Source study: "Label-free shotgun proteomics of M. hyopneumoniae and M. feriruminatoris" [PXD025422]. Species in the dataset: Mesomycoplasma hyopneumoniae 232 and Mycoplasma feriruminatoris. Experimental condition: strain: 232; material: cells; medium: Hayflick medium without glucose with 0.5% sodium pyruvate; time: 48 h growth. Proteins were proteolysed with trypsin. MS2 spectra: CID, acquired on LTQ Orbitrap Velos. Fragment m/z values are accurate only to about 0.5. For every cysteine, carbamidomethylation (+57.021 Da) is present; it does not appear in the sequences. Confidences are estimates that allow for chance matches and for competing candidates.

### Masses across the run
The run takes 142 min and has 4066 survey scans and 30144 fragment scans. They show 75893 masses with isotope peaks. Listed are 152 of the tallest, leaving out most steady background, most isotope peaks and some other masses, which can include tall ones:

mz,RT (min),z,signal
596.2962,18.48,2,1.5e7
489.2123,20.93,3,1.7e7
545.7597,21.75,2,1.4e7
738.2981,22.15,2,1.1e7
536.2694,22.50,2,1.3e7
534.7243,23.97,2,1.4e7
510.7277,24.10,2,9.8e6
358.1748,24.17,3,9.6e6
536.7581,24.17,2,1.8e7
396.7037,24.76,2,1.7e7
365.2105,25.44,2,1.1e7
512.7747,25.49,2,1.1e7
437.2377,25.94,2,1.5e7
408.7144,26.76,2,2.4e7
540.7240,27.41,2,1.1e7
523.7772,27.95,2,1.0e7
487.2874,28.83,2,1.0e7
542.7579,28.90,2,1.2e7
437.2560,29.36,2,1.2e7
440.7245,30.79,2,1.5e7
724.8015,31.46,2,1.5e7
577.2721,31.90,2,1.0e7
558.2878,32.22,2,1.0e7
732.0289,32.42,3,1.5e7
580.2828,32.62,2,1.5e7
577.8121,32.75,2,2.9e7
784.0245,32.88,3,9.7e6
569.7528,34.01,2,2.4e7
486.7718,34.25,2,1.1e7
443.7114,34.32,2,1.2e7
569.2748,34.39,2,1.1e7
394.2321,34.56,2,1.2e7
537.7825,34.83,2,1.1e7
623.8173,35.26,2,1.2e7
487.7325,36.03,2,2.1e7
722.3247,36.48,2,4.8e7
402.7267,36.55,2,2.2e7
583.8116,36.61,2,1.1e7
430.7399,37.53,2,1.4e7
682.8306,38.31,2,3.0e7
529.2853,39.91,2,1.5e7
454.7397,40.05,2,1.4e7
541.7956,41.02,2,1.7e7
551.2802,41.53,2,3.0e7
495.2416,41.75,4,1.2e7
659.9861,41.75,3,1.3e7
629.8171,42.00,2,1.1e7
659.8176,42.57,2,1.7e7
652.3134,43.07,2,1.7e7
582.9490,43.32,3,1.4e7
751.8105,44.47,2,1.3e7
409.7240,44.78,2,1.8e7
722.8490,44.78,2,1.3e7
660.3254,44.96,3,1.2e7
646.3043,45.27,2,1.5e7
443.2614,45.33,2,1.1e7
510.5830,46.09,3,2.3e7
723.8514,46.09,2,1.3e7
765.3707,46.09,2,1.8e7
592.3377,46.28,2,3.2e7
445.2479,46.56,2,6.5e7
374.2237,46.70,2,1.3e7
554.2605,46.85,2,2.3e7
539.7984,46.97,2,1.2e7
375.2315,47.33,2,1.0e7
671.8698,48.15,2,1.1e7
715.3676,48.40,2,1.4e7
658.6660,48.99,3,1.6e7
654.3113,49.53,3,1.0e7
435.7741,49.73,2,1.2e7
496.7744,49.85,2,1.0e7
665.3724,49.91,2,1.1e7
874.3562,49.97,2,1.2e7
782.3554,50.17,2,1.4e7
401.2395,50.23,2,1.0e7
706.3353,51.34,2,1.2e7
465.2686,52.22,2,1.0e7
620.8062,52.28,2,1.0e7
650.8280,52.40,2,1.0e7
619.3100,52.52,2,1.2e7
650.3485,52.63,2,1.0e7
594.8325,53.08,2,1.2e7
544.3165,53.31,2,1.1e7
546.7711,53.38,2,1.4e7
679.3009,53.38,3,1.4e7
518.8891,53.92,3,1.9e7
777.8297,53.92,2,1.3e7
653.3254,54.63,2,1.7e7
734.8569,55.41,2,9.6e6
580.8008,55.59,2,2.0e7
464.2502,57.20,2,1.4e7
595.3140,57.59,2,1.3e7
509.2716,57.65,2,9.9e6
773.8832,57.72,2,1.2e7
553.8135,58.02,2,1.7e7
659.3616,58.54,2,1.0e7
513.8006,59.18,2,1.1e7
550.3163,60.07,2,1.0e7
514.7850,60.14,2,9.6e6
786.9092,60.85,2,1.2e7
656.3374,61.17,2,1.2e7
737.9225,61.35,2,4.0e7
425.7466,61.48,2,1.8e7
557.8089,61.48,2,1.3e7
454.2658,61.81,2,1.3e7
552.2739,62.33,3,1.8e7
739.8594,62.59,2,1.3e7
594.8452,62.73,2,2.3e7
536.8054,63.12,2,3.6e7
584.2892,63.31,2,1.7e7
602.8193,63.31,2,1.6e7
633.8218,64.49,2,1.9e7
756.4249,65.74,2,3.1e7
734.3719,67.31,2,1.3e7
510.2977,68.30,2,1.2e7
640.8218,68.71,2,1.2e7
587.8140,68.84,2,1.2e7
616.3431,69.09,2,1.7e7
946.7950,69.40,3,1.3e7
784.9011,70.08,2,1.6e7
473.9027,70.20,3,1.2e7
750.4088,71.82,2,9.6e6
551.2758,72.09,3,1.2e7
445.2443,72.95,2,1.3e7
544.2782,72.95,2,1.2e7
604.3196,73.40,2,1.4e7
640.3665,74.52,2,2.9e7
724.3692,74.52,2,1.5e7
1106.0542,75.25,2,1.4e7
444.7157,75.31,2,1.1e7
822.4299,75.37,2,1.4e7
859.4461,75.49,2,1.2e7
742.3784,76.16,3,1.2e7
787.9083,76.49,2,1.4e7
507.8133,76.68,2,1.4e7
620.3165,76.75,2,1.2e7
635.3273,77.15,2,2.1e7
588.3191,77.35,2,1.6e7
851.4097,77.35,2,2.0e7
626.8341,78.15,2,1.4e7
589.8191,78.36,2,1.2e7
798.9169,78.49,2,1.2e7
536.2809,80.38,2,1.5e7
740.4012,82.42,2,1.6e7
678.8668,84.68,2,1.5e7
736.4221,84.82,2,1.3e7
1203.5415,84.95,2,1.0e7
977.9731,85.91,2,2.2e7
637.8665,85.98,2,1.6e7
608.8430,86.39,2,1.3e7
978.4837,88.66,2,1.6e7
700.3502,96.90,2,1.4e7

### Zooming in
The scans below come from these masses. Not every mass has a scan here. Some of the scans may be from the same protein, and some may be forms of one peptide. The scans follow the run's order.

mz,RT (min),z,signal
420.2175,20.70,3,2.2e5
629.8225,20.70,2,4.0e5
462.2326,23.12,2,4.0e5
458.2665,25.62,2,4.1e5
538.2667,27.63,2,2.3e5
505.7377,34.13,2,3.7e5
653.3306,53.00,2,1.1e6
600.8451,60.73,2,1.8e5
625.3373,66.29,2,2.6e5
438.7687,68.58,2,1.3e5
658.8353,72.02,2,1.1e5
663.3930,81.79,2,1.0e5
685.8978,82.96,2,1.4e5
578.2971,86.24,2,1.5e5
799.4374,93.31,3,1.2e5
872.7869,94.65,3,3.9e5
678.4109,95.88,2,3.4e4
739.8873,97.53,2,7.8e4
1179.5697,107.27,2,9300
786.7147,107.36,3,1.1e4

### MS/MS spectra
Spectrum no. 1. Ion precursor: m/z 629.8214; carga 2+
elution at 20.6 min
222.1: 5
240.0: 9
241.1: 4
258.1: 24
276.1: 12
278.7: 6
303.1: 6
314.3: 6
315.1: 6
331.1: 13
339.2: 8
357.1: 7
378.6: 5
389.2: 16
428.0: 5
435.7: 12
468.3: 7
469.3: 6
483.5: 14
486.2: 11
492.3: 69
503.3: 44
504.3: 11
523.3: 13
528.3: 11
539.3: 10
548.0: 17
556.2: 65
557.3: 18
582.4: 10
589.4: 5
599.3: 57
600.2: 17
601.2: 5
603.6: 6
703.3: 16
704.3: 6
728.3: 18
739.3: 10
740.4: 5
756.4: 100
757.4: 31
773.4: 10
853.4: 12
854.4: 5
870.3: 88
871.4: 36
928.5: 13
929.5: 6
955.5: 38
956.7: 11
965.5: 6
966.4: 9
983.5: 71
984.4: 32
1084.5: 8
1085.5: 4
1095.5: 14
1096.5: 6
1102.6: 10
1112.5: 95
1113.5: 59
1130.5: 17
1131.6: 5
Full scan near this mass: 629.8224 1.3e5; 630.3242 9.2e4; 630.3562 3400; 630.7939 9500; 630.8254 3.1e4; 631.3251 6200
Peaks accounted for: y2 = 276.1; y3 = 389.2; y4 = 503.3; y6 = 703.3; y8 = 928.5; y10 = 1102.6; b3 = 331.1; b5 = 556.2; b5++ = 278.7; b7 = 756.4; b7++ = 378.6; b8 = 870.3; b8++ = 435.7; b9 = 983.5; b9++ = 492.3; b10 = 1112.5; y2-H2O = 258.1; y4-NH3 = 486.2; b5-NH3 = 539.3; b7-NH3 = 739.3; b8-NH3 = 853.4; b9-H2O = 965.5; b9-NH3 = 966.4; b10-NH3 = 1095.5; a3 = 303.1; a5 = 528.3; y10-H2O or a10 = 1084.5; y4 isotope = 504.3; b5 isotope = 557.3; y6 isotope = 704.3; b7-NH3 isotope = 740.4; b7 isotope = 757.4; b8-NH3 isotope = 854.4; b8 isotope = 871.4; y8 isotope = 929.5; b9 isotope = 984.4; b10-NH3 isotope = 1096.5; b10 isotope = 1113.5
Match: RSSPQAENLEK
Estimated confidence: very strong, 99%
Protein: Oligopeptide transport system permease protein (oppF, Q600F7, Mesomycoplasma hyopneumoniae)

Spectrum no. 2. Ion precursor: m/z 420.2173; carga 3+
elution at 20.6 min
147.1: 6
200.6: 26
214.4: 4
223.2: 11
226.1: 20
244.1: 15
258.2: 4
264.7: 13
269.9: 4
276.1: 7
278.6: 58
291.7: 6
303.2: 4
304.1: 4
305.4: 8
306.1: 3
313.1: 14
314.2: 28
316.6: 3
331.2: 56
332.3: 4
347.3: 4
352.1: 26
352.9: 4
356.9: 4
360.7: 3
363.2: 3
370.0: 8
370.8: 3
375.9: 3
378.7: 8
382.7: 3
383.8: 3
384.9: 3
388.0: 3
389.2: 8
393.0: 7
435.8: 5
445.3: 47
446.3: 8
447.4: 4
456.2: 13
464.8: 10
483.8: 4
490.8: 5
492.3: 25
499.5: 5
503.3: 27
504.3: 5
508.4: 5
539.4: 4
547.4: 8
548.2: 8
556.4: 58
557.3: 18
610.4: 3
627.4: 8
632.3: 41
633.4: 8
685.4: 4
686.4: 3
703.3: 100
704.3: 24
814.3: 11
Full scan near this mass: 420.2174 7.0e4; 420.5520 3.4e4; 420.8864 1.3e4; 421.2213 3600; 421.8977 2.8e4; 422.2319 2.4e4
The same neutral mass as scan 1, at another charge and at about the same time. Recurring here: scan 1's b5++, b7++, b8++, b9++, y2, y3, y4 and y6.
Peaks accounted for: y1 = 147.1; y2 = 276.1; y3 = 389.2; y4 = 503.3; y5 = 632.3; y6 = 703.3; y6++ = 352.1; y8++ = 464.8; y9++ = 508.4; b2 = 244.1; b3 = 331.2; b5++ = 278.6; b6 = 627.4; b7++ = 378.7; b8++ = 435.8; b9++ = 492.3; y2-H2O = 258.2; b2-H2O = 226.1; b3-H2O = 313.1; a3 = 303.2; b6++ or b3-NH3 = 314.2; y8-NH3++ or y8-H2O++ = 456.2; b5 or b10++ = 556.4; y4 isotope = 504.3; y5 isotope = 633.4; y6 isotope = 704.3
Match: RSSPQAENLEK
Estimated confidence: very strong, 99%
Protein: Oligopeptide transport system permease protein (oppF, Q600F7, Mesomycoplasma hyopneumoniae)

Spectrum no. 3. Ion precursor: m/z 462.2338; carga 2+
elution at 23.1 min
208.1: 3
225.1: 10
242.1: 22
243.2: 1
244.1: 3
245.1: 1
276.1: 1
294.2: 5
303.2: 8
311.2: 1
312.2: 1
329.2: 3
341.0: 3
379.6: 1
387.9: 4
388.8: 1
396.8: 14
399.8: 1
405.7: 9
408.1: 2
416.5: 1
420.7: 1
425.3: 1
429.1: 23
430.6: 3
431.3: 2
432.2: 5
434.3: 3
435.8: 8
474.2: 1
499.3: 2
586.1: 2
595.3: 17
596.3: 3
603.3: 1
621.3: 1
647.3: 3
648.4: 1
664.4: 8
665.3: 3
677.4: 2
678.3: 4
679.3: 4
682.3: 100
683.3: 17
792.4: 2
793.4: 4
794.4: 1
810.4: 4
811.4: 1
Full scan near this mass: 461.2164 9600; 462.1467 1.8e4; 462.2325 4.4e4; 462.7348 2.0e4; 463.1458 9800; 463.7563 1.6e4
Peaks accounted for: y2 = 303.2; y3 = 432.2; y4 = 595.3; y5 = 682.3; y6 = 810.4; y6++ = 405.7; b2 = 242.1; b3 = 329.2; y5-H2O = 664.4; y6-NH3 = 793.4; y6-H2O++ = 396.8; b2-NH3 = 225.1; y4 isotope = 596.3; y5 isotope = 683.3; y6-NH3 isotope = 794.4; y6 isotope = 811.4
Match: IQSYEQR
Estimated confidence: very strong, 99%
Protein: Oligopeptide transport system permease protein (oppF, Q600F7, Mesomycoplasma hyopneumoniae)

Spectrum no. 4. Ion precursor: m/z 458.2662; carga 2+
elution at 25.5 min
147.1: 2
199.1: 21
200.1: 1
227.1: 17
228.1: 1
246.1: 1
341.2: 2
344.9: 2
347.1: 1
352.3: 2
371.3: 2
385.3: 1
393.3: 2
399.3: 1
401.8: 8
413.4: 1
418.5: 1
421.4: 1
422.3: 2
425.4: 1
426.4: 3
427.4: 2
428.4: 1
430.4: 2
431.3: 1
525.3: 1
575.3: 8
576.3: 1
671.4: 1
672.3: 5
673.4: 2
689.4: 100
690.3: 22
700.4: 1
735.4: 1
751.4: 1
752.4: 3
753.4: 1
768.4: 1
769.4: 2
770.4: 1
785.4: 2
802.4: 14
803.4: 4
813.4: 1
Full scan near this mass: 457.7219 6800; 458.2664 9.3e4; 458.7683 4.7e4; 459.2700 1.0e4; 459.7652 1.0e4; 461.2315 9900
Peaks accounted for: y5 = 575.3; y6 = 689.4; y7 = 802.4; y7++ = 401.8; b2 = 227.1; b3 = 341.2; y6-NH3 = 672.3; y7-NH3 = 785.4; b7-NH3 = 752.4; a2 = 199.1; y5 isotope = 576.3; y6-NH3 isotope = 673.4; y6 isotope = 690.3; b7-NH3 isotope = 753.4; y7 isotope = 803.4
Match: ILNNNTVK
Estimated confidence: strong, 90%
Protein: Lipoprotein signal peptidase (Prolipoprotein signal peptidase) (Signal peptidase II) (Spase II) (lspA, Q602B8, Mesomycoplasma hyopneumoniae)

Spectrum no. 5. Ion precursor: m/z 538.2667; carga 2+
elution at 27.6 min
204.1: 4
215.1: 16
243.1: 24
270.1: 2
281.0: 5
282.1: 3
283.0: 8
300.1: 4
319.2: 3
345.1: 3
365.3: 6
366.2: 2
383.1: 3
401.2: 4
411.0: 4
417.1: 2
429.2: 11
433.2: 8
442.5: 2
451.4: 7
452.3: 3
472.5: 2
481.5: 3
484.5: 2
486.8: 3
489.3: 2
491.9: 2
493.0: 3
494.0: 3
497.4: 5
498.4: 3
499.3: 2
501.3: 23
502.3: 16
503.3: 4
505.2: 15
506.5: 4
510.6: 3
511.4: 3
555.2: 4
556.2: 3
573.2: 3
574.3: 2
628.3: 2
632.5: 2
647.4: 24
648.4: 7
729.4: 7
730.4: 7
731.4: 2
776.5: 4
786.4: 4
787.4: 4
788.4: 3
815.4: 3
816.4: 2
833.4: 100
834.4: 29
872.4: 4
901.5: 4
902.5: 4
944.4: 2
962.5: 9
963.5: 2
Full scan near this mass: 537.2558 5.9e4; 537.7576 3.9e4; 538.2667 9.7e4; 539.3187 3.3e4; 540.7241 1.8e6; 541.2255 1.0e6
Peaks accounted for: none
Match: none found

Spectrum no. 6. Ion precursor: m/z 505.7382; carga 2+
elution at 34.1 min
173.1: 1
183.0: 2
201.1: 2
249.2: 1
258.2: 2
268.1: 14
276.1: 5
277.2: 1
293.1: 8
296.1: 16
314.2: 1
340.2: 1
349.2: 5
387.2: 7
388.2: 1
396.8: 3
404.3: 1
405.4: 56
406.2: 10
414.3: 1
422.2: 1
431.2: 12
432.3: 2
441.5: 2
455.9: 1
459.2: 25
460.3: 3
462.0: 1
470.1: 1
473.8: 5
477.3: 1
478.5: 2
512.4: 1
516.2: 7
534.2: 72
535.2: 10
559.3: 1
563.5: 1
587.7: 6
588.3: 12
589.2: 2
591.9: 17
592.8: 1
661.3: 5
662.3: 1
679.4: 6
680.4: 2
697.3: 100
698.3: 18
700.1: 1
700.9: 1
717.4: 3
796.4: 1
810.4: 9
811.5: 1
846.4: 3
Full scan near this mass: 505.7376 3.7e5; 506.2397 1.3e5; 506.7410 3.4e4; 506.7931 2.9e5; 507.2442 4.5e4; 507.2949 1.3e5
Peaks accounted for: y2 = 276.1; y4 = 534.2; y4++ = 268.1; y5 = 697.3; y5++ = 349.2; y6 = 810.4; y6++ = 406.2; y3-H2O = 387.2; y4-H2O = 516.2; y5-H2O = 679.4; y6-H2O++ = 396.8; b3-H2O = 296.1; b4-H2O = 459.2; b5-H2O = 588.3; b6-H2O = 717.4; b7-H2O = 846.4; b4-H2O isotope = 460.3; y4 isotope = 535.2; b5-H2O isotope = 589.2; y5-H2O isotope = 680.4; y5 isotope = 698.3; y6 isotope = 811.5
Match: EAIYEEEK
Estimated confidence: very strong, 99%
Protein: Oligopeptide transport system permease protein (oppF, Q600F7, Mesomycoplasma hyopneumoniae)

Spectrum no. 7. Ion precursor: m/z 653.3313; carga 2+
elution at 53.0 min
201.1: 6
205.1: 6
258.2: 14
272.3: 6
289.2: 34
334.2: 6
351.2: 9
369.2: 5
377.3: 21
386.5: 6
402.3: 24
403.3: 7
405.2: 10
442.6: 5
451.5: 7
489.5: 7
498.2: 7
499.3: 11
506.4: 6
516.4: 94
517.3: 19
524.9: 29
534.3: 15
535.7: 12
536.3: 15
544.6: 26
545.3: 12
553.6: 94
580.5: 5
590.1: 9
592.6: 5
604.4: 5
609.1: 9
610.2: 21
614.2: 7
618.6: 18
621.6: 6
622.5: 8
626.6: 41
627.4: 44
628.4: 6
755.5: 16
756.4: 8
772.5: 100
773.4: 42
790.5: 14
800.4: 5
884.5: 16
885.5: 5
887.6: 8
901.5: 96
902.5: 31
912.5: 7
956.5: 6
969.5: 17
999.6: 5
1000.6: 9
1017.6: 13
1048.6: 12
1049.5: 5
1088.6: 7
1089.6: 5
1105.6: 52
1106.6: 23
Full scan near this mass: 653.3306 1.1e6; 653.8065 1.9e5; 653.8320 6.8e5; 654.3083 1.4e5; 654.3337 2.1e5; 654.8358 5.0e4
Peaks accounted for: y2 = 289.2; y3 = 402.3; y4 = 516.4; y6 = 772.5; y7 = 901.5; y7++ = 451.5; y8 = 1048.6; y8++ = 524.9; y9 = 1105.6; y9++ = 553.6; y10++ = 610.2; b2 = 201.1; b3 = 258.2; b4 = 405.2; b5 = 534.3; b7 = 790.5; b9 = 1017.6; y2-NH3 = 272.3; y4-NH3 = 499.3; y5-NH3 = 627.4; y6-NH3 = 755.5; y7-NH3 = 884.5; y9-NH3 = 1088.6; b9-H2O = 999.6; b9-NH3 = 1000.6; a4 = 377.3; a5 = 506.4; y3 isotope = 403.3; y4 isotope = 517.3; y5-NH3 isotope = 628.4; y6-NH3 isotope = 756.4; y6 isotope = 773.4; y7-NH3 isotope = 885.5; y7 isotope = 902.5; y8 isotope = 1049.5; y9-NH3 isotope = 1089.6; y9 isotope = 1106.6
Match: SLGFEQQNLNR
Estimated confidence: very strong, 99%
Protein: Oligopeptide transport system permease protein (oppF, Q600F7, Mesomycoplasma hyopneumoniae)

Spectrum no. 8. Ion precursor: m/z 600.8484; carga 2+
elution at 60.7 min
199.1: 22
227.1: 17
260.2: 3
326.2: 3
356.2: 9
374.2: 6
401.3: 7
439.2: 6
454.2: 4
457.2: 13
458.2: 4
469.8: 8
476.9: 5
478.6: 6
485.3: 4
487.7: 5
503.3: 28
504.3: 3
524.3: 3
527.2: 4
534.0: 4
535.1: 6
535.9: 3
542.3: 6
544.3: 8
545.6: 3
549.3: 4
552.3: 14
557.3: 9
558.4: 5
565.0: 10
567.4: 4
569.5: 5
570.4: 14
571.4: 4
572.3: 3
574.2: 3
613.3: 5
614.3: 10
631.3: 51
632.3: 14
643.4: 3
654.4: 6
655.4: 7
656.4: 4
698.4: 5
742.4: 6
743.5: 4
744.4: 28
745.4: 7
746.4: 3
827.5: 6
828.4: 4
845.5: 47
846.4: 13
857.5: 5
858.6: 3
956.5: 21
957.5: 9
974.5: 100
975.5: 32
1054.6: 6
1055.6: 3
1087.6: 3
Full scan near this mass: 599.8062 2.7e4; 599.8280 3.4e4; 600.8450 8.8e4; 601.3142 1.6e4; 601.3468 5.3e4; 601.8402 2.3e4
Peaks accounted for: y2 = 260.2; y3 = 374.2; y4 = 503.3; y5 = 631.3; y6 = 744.4; y7 = 845.5; y8 = 974.5; y9 = 1087.6; y9++ = 544.3; b2 = 227.1; b3 = 356.2; b4 = 457.2; b5 = 570.4; b6 = 698.4; b9 = 1054.6; y4-H2O = 485.3; y5-H2O = 613.3; y5-NH3 = 614.3; y8-H2O = 956.5; b4-H2O = 439.2; b5-H2O = 552.3; a2 = 199.1; a5 = 542.3; b4 isotope = 458.2; y4 isotope = 504.3; b5 isotope = 571.4; y5 isotope = 632.3; y6 isotope = 745.4; y7 isotope = 846.4; y8 isotope = 975.5; b9 isotope = 1055.6
Match: LIETLQENLK
Estimated confidence: very strong, 99%
Protein: Uncharacterized protein (mhp528, Q600C8, Mesomycoplasma hyopneumoniae)

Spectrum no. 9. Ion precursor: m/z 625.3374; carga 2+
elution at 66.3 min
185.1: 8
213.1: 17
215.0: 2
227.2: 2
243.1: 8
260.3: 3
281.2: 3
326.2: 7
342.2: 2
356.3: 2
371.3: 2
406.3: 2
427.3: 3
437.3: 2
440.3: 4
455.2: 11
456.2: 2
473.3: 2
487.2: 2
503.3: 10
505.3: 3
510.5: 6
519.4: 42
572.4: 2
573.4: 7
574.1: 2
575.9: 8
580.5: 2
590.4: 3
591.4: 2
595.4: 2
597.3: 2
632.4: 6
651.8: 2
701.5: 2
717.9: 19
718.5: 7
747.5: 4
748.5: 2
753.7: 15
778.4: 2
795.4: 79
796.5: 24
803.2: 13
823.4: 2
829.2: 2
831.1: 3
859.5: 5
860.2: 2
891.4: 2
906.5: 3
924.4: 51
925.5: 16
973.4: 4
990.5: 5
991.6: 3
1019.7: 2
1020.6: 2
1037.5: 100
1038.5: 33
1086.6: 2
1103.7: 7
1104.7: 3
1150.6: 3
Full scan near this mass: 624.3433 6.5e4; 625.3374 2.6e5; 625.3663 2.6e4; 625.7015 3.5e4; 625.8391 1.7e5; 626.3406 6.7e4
Peaks accounted for: y2 = 260.3; y4 = 503.3; y5 = 632.4; y6 = 795.4; y7 = 924.4; y8 = 1037.5; y8++ = 519.4; y9 = 1150.6; y9++ = 575.9; b2 = 213.1; b3 = 326.2; b4 = 455.2; b6 = 747.5; b8 = 990.5; b9 = 1103.7; y2-NH3 = 243.1; y6-NH3 = 778.4; y7-H2O = 906.5; b4-H2O = 437.3; b8-NH3 = 973.4; a2 = 185.1; a4 = 427.3; a5 = 590.4; b4 isotope = 456.2; b6 isotope = 748.5; y6 isotope = 796.5; y7 isotope = 925.5; b8 isotope = 991.6; y8 isotope = 1038.5; b9 isotope = 1104.7
Match: VLLEYENEIK
Estimated confidence: very strong, 99%
Protein: ATP synthase subunit b (atpF, Q601Z9, Mesomycoplasma hyopneumoniae)

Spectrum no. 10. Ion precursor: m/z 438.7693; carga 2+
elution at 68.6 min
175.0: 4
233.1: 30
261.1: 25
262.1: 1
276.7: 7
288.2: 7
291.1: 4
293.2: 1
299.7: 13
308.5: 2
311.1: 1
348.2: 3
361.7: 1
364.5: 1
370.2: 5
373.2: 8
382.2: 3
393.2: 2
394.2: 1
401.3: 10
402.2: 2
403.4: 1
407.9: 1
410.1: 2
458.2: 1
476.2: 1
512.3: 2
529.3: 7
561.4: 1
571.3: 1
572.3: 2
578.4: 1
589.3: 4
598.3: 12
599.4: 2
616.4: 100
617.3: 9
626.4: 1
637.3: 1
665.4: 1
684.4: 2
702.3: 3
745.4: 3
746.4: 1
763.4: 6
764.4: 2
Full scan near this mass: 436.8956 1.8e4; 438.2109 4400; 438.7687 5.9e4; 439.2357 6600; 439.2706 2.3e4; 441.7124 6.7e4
Peaks accounted for: y1 = 175.0; y2 = 288.2; y3 = 401.3; y4 = 529.3; y5 = 616.4; y6 = 763.4; y6++ = 382.2; b2 = 261.1; b3 = 348.2; b5 = 589.3; b6 = 702.3; y4-NH3 = 512.3; y5-H2O = 598.3; y5-H2O++ = 299.7; y6-H2O = 745.4; y6-H2O++ = 373.2; a2 = 233.1; y3 isotope = 402.2; y5 isotope = 617.3; y6 isotope = 764.4
Match: LFSQLIR
Estimated confidence: very strong, 99%
Protein: Oligopeptide transport system permease protein (oppF, Q600F7, Mesomycoplasma hyopneumoniae)

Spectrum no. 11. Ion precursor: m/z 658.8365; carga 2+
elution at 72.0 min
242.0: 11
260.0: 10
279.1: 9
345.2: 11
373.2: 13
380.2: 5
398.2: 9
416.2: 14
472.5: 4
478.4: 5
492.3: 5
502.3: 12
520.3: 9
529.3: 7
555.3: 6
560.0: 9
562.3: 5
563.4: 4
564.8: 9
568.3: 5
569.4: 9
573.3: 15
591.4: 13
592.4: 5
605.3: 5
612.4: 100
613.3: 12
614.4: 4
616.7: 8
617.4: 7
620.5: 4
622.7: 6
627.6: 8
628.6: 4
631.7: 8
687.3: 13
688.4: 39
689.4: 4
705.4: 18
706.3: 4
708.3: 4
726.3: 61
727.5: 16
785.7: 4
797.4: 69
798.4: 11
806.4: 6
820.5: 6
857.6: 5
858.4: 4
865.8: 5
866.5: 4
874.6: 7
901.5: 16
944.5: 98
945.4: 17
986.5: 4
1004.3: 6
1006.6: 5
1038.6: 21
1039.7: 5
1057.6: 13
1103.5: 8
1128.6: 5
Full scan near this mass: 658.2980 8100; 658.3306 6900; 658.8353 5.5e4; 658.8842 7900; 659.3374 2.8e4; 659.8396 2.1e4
Peaks accounted for: y2 = 279.1; y3 = 416.2; y5 = 612.4; y6 = 726.3; y7 = 797.4; y8 = 944.5; y9 = 1057.6; y9++ = 529.3; y10 = 1128.6; y10++ = 564.8; b4 = 373.2; b5 = 520.3; b6 = 591.4; b7 = 705.4; b9 = 901.5; b10 = 1038.6; y3-H2O = 398.2; b3-H2O = 242.0; b5-H2O = 502.3; b6-H2O = 573.3; b7-H2O = 687.3; b7-NH3 = 688.4; a4 = 345.2; a5 = 492.3; b6 isotope = 592.4; y5 isotope = 613.3; b7-NH3 isotope = 689.4; b7 isotope = 706.3; y6 isotope = 727.5; y7 isotope = 798.4; y8 isotope = 945.4; b10 isotope = 1039.7
Match: TSAIFANPVHPY
Estimated confidence: very strong, 99%
Protein: Oligopeptide transport system permease protein (oppF, Q600F7, Mesomycoplasma hyopneumoniae)

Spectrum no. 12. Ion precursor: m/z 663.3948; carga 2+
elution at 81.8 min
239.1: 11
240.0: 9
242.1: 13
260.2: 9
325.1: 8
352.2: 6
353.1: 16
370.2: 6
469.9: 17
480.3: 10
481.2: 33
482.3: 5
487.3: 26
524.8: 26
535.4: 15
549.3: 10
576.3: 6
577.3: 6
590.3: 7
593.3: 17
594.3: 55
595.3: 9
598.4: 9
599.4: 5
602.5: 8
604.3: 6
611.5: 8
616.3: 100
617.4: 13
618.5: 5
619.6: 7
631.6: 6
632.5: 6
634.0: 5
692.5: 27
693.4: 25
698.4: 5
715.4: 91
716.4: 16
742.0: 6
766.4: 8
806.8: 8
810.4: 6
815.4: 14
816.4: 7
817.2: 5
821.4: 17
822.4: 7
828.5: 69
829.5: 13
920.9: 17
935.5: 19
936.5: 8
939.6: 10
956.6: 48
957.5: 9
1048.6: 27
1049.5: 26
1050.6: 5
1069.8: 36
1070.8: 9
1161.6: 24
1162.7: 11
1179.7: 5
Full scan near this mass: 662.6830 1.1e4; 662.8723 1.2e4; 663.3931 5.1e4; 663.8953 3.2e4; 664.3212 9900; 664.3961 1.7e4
Peaks accounted for: y2 = 260.2; y4 = 487.3; y5 = 616.3; y6 = 715.4; y7 = 828.5; y8 = 956.6; y9 = 1069.8; y9++ = 535.4; b3 = 370.2; b5 = 611.5; y5-H2O = 598.4; y6-NH3 = 698.4; y8-H2O++ = 469.9; b2-H2O = 239.1; b3-H2O = 352.2; b3-NH3 = 353.1; b4-H2O = 480.3; b4-NH3 = 481.2; b5-H2O = 593.3; b5-NH3 = 594.3; b6-H2O = 692.5; b7-H2O = 821.4; b8-H2O = 935.5; b9-H2O = 1048.6; b10-H2O = 1161.6; b4-NH3 isotope = 482.3; b5-NH3 isotope = 595.3; y5 isotope = 617.4; y6 isotope = 716.4; y7 isotope = 829.5; y8 isotope = 957.5; y9 isotope = 1070.8
Match: QQIQLVENLIK
Estimated confidence: very strong, 99%
Protein: Uncharacterized protein (mhp528, Q600C8, Mesomycoplasma hyopneumoniae)

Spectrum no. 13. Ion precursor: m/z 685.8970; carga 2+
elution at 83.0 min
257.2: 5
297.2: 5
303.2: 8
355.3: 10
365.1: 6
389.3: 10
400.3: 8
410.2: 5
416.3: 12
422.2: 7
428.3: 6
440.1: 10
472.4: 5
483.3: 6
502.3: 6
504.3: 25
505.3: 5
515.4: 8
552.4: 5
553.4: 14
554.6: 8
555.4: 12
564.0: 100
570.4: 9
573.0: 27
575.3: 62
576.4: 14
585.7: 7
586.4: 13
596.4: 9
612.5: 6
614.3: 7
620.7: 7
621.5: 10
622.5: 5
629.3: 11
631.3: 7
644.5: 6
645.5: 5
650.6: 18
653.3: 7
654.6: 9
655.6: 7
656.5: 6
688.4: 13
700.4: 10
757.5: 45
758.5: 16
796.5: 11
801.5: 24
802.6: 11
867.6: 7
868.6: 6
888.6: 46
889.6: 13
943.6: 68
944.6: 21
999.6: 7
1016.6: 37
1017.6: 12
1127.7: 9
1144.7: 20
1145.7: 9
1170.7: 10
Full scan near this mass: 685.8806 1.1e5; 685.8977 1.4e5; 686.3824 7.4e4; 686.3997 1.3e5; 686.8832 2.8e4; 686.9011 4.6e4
Peaks accounted for: y3 = 389.3; y4 = 504.3; y5 = 575.3; y6 = 688.4; y7 = 801.5; y8 = 888.6; y9 = 1016.6; y10 = 1144.7; y10++ = 573.0; y11++ = 629.3; b3 = 355.3; b4 = 483.3; b5 = 570.4; b7 = 796.5; b8 = 867.6; y9-NH3 = 999.6; y10-NH3 = 1127.7; y10-H2O++ = 564.0; b5-H2O = 552.4; b5-NH3 = 553.4; y4 isotope = 505.3; y5 isotope = 576.4; y7 isotope = 802.6; y8 isotope = 889.6; y9 isotope = 1017.6; y10 isotope = 1145.7
Match: ILQQSLIADLEK
Estimated confidence: very strong, 99%
Protein: ATP synthase subunit b (atpF, Q601Z9, Mesomycoplasma hyopneumoniae)

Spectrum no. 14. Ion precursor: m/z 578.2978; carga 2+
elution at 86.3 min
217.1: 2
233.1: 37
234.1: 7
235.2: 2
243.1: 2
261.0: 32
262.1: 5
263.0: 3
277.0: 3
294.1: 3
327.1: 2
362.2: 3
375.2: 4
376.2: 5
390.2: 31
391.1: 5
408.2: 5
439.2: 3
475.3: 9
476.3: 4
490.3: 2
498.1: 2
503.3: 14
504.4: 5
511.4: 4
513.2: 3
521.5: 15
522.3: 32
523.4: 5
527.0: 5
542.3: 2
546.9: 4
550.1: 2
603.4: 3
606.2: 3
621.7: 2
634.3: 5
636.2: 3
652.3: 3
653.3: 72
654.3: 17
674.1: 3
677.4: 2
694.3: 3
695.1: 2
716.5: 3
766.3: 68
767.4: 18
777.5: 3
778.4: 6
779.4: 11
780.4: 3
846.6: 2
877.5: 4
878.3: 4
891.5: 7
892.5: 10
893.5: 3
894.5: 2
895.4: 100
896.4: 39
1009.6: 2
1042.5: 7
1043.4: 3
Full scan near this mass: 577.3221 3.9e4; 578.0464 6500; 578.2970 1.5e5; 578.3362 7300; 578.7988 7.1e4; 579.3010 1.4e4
Peaks accounted for: y2 = 294.1; y3 = 408.2; y4 = 522.3; y5 = 653.3; y5++ = 327.1; y6 = 766.3; y7 = 895.4; y8 = 1042.5; y8++ = 521.5; b2 = 261.0; b3 = 390.2; b4 = 503.3; b5 = 634.3; y5-NH3 = 636.2; y7-H2O = 877.5; b2-H2O = 243.1; a2 = 233.1; a3 = 362.2; a4 = 475.3; b4 isotope = 504.4; y4 isotope = 523.4; y5 isotope = 654.3; y6 isotope = 767.4; y7 isotope = 896.4; y8 isotope = 1043.4
Match: LFEIMNNFK
Estimated confidence: very strong, 99%
Protein: Oligopeptide transport system permease protein (oppF, Q600F7, Mesomycoplasma hyopneumoniae)

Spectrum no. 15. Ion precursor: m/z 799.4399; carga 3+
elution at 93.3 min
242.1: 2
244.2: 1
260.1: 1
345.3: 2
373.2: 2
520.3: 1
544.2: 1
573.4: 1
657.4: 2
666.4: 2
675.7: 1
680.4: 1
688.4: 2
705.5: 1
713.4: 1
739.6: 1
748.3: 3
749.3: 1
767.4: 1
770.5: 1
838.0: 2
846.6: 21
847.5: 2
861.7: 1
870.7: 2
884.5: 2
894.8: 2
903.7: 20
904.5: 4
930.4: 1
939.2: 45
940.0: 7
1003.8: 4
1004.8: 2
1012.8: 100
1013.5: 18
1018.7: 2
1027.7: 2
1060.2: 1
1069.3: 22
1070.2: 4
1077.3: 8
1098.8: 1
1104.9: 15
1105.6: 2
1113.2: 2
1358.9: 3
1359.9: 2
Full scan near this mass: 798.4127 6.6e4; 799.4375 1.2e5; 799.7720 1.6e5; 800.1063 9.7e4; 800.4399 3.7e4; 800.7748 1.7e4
Relative to scan 11, the neutral mass is about 1079.64 Da heavier. Recurring here: that scan's b4. Moved by the same mass, divided by the ion's charge: that scan's y2 to 1358.9 (y12 here), y9++ to 1069.3 (y19++ here), y10++ to 1104.9 (y20++ here).
Peaks accounted for: y6 = 657.4; y12 = 1358.9; y15++ = 846.6; y16++ = 903.7; y17++ = 939.2; y18++ = 1012.8; y19++ = 1069.3; y20++ = 1104.9; b4 = 373.2; b20++ = 1077.3; b7-NH3 = 688.4; a4 = 345.3; y12 isotope = 1359.9
Match: TSAIFANPVHPYTINLLNSVPK
Estimated confidence: very strong, 99%
Protein: Oligopeptide transport system permease protein (oppF, Q600F7, Mesomycoplasma hyopneumoniae)

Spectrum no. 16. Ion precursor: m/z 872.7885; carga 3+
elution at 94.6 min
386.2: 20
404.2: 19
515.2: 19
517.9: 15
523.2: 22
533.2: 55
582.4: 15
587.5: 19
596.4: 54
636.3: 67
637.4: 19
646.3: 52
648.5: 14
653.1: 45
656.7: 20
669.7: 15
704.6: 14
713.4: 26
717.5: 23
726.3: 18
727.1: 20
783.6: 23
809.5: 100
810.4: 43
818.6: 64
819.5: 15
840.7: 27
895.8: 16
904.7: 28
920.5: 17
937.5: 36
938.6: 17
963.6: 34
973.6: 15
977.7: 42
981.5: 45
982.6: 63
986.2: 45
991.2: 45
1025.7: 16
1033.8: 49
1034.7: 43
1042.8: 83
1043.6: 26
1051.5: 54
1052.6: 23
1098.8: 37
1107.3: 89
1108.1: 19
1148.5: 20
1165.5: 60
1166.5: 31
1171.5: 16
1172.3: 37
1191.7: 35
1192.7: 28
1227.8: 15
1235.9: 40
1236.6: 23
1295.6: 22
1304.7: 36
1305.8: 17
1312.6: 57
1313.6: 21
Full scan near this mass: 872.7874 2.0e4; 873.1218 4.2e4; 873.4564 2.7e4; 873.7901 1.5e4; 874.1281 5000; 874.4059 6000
Peaks accounted for: y3 = 404.2; y4 = 533.2; y5 = 646.3; y6 = 809.5; y7 = 937.5; y8 = 1051.5; y9 = 1165.5; y10 = 1312.6; y11++ = 713.4; y13++ = 818.6; y16++ = 991.2; b4 = 386.2; b5 = 523.2; b6 = 636.3; b9 = 981.5; b11 = 1191.7; b11++ = 596.4; b12 = 1304.7; b12++ = 653.1; b13++ = 726.3; b14++ = 783.6; b15++ = 840.7; b16++ = 904.7; b17++ = 986.2; b18++ = 1042.8; b19++ = 1107.3; b20++ = 1171.5; b21++ = 1235.9; y4-H2O = 515.2; y7-NH3 = 920.5; y9-NH3 = 1148.5; y10-NH3 = 1295.6; b11-H2O++ = 587.5; b13-H2O++ = 717.5; b6 isotope = 637.4; y6 isotope = 810.4; y7 isotope = 938.6; y8 isotope = 1052.6; y9 isotope = 1166.5; b11 isotope = 1192.7; b12 isotope = 1305.8; y10 isotope = 1313.6
Match: ISNAHIPFTPILFNNQYLEEQK
Estimated confidence: very strong, 99%
Protein: Oligopeptide transport system permease protein (oppF, Q600F7, Mesomycoplasma hyopneumoniae)

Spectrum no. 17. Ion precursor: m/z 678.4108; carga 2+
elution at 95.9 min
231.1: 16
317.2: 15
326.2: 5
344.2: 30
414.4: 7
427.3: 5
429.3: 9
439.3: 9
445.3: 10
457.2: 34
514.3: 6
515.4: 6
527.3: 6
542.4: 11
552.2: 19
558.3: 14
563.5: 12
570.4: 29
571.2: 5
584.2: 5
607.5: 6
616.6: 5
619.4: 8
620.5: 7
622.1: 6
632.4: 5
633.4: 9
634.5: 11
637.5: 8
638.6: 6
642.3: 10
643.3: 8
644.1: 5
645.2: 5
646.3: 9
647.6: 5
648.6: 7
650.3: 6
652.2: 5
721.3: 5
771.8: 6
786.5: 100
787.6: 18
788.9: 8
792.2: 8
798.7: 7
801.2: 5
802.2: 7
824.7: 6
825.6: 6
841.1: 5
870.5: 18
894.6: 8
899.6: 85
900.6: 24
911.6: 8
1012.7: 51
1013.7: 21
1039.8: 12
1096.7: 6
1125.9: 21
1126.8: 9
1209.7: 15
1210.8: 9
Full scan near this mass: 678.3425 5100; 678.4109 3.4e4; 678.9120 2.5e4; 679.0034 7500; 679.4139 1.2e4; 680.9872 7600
Peaks accounted for: y3 = 317.2; y4 = 445.3; y5 = 558.3; y7 = 786.5; y8 = 899.6; y9 = 1012.7; y10 = 1125.9; y10++ = 563.5; b2 = 231.1; b3 = 344.2; b4 = 457.2; b5 = 570.4; b8 = 911.6; b10 = 1096.7; b11 = 1209.7; y4-H2O = 427.3; b3-H2O = 326.2; b4-H2O = 439.3; b5-H2O = 552.2; a4 = 429.3; a5 = 542.4; b5 isotope = 571.2; y7 isotope = 787.6; y8 isotope = 900.6; y9 isotope = 1013.7; y10 isotope = 1126.8; b11 isotope = 1210.8
Match: TEIIILDIQGLK
Estimated confidence: very strong, 99%
Protein: Oligopeptide transport system permease protein (oppF, Q600F7, Mesomycoplasma hyopneumoniae)

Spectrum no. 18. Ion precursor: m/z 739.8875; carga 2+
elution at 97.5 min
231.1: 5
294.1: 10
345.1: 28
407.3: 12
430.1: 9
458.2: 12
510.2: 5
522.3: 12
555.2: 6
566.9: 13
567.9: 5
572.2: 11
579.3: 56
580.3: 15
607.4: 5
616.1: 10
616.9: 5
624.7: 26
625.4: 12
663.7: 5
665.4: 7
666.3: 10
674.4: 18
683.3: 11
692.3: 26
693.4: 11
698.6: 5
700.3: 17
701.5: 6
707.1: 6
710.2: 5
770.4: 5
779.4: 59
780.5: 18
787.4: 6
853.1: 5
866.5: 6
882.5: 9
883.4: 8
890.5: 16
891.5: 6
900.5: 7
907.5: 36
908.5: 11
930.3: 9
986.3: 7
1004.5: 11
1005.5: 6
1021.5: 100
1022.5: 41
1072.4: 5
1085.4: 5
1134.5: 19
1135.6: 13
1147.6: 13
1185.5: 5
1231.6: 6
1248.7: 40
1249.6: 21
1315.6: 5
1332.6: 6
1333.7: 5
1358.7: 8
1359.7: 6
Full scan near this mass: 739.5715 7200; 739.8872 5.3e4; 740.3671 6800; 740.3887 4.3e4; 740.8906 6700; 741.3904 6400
Peaks accounted for: y2 = 294.1; y3 = 407.3; y4 = 522.3; y5 = 579.3; y6 = 692.3; y7 = 779.4; y8 = 907.5; y9 = 1021.5; y10 = 1134.5; y11 = 1248.7; b2 = 231.1; b3 = 345.1; b4 = 458.2; b5 = 572.2; b6 = 700.3; b7 = 787.4; b8 = 900.5; b10 = 1072.4; b11 = 1185.5; b12 = 1332.6; y8-NH3 = 890.5; y9-NH3 = 1004.5; y11-NH3 = 1231.6; y12-H2O++ = 665.4; b5-NH3 = 555.2; b6-NH3 = 683.3; b7-NH3 = 770.4; b8-H2O = 882.5; b12-NH3 = 1315.6; y6-H2O or y12++ = 674.4; y5 isotope = 580.3; y6 isotope = 693.4; b6 isotope = 701.5; y7 isotope = 780.5; y8-NH3 isotope = 891.5; y8 isotope = 908.5; y9-NH3 isotope = 1005.5; y9 isotope = 1022.5; y10 isotope = 1135.6; y11 isotope = 1249.6; b12 isotope = 1333.7
Match: MVNLNQSLGDLFK
Estimated confidence: very strong, 99%
Protein: ATP synthase subunit b (atpF, Q601Z9, Mesomycoplasma hyopneumoniae)

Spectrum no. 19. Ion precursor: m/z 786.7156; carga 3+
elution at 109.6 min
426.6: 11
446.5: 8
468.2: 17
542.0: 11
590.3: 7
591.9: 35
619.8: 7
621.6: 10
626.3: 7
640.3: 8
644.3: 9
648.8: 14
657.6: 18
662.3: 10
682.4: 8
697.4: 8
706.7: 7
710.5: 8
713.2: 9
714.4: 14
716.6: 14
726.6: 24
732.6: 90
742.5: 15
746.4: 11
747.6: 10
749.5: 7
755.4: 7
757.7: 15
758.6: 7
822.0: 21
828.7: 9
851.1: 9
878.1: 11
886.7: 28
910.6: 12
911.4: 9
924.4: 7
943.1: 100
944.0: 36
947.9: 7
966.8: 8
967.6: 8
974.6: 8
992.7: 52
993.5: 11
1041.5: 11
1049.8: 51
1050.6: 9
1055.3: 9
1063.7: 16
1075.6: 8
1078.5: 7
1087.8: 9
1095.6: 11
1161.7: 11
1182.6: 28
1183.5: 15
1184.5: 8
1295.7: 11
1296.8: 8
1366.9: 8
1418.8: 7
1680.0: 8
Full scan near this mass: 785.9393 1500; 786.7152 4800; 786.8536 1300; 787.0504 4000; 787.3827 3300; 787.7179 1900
Peaks accounted for: y4 = 468.2; y6 = 714.4; y8 = 966.8; y9 = 1095.6; y10 = 1182.6; y10++ = 591.9; y11 = 1295.7; y11++ = 648.8; y12 = 1366.9; y13++ = 757.7; y14++ = 822.0; y15++ = 886.7; y16++ = 943.1; y17+++ = 662.3; y18++ = 1049.8; y19+++ = 732.6; b6 = 716.6; b9 = 1063.7; y9-NH3 = 1078.5; b8-H2O = 974.6; y17++ or b8 = 992.7; y10 isotope = 1183.5; y11 isotope = 1296.8
Match: YPNVIEEFAISEDHFVYGTK
Estimated confidence: very strong, 99%
Protein: Oligopeptide transport system permease protein (oppF, Q600F7, Mesomycoplasma hyopneumoniae)

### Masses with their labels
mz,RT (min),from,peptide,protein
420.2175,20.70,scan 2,RSSPQAENLEK,oppF
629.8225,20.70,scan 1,RSSPQAENLEK,oppF
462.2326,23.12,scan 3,IQSYEQR,oppF
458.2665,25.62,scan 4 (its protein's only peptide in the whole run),ILNNNTVK,lspA (rests on one peptide)
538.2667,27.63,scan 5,unlabelled,-
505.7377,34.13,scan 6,EAIYEEEK,oppF
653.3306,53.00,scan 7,SLGFEQQNLNR,oppF
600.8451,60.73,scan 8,LIETLQENLK,mhp528
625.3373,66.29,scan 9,VLLEYENEIK,atpF
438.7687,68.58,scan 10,LFSQLIR,oppF
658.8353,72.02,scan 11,TSAIFANPVHPY,oppF
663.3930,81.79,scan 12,QQIQLVENLIK,mhp528
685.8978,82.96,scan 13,ILQQSLIADLEK,atpF
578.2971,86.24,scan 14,LFEIMNNFK,oppF
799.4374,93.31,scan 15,TSAIFANPVHPYTINLLNSVPK,oppF
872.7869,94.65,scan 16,ISNAHIPFTPILFNNQYLEEQK,oppF
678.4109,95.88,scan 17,TEIIILDIQGLK,oppF
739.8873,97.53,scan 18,MVNLNQSLGDLFK,atpF
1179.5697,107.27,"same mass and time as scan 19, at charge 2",YPNVIEEFAISEDHFVYGTK,oppF
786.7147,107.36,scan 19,YPNVIEEFAISEDHFVYGTK,oppF

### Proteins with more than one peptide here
- Scans 1, 2, 3, 6, 7, 10, 11, 14, 15, 16, 17 and 19: 11 peptides of Oligopeptide transport system permease protein (oppF, Q600F7, Mesomycoplasma hyopneumoniae). These scans cover residues 365-373, 398-416, 449-459, 471-478, 510-516, 554-564 and 701-764 of its 774 residues.
- Scans 8 and 12: 2 peptides of Uncharacterized protein (mhp528, Q600C8, Mesomycoplasma hyopneumoniae). These scans cover residues 8-17 and 47-57 of its 63 residues.
- Scans 9, 13 and 18: 3 peptides of ATP synthase subunit b (atpF, Q601Z9, Mesomycoplasma hyopneumoniae). These scans cover residues 1-13, 123-132 and 160-171 of its 188 residues.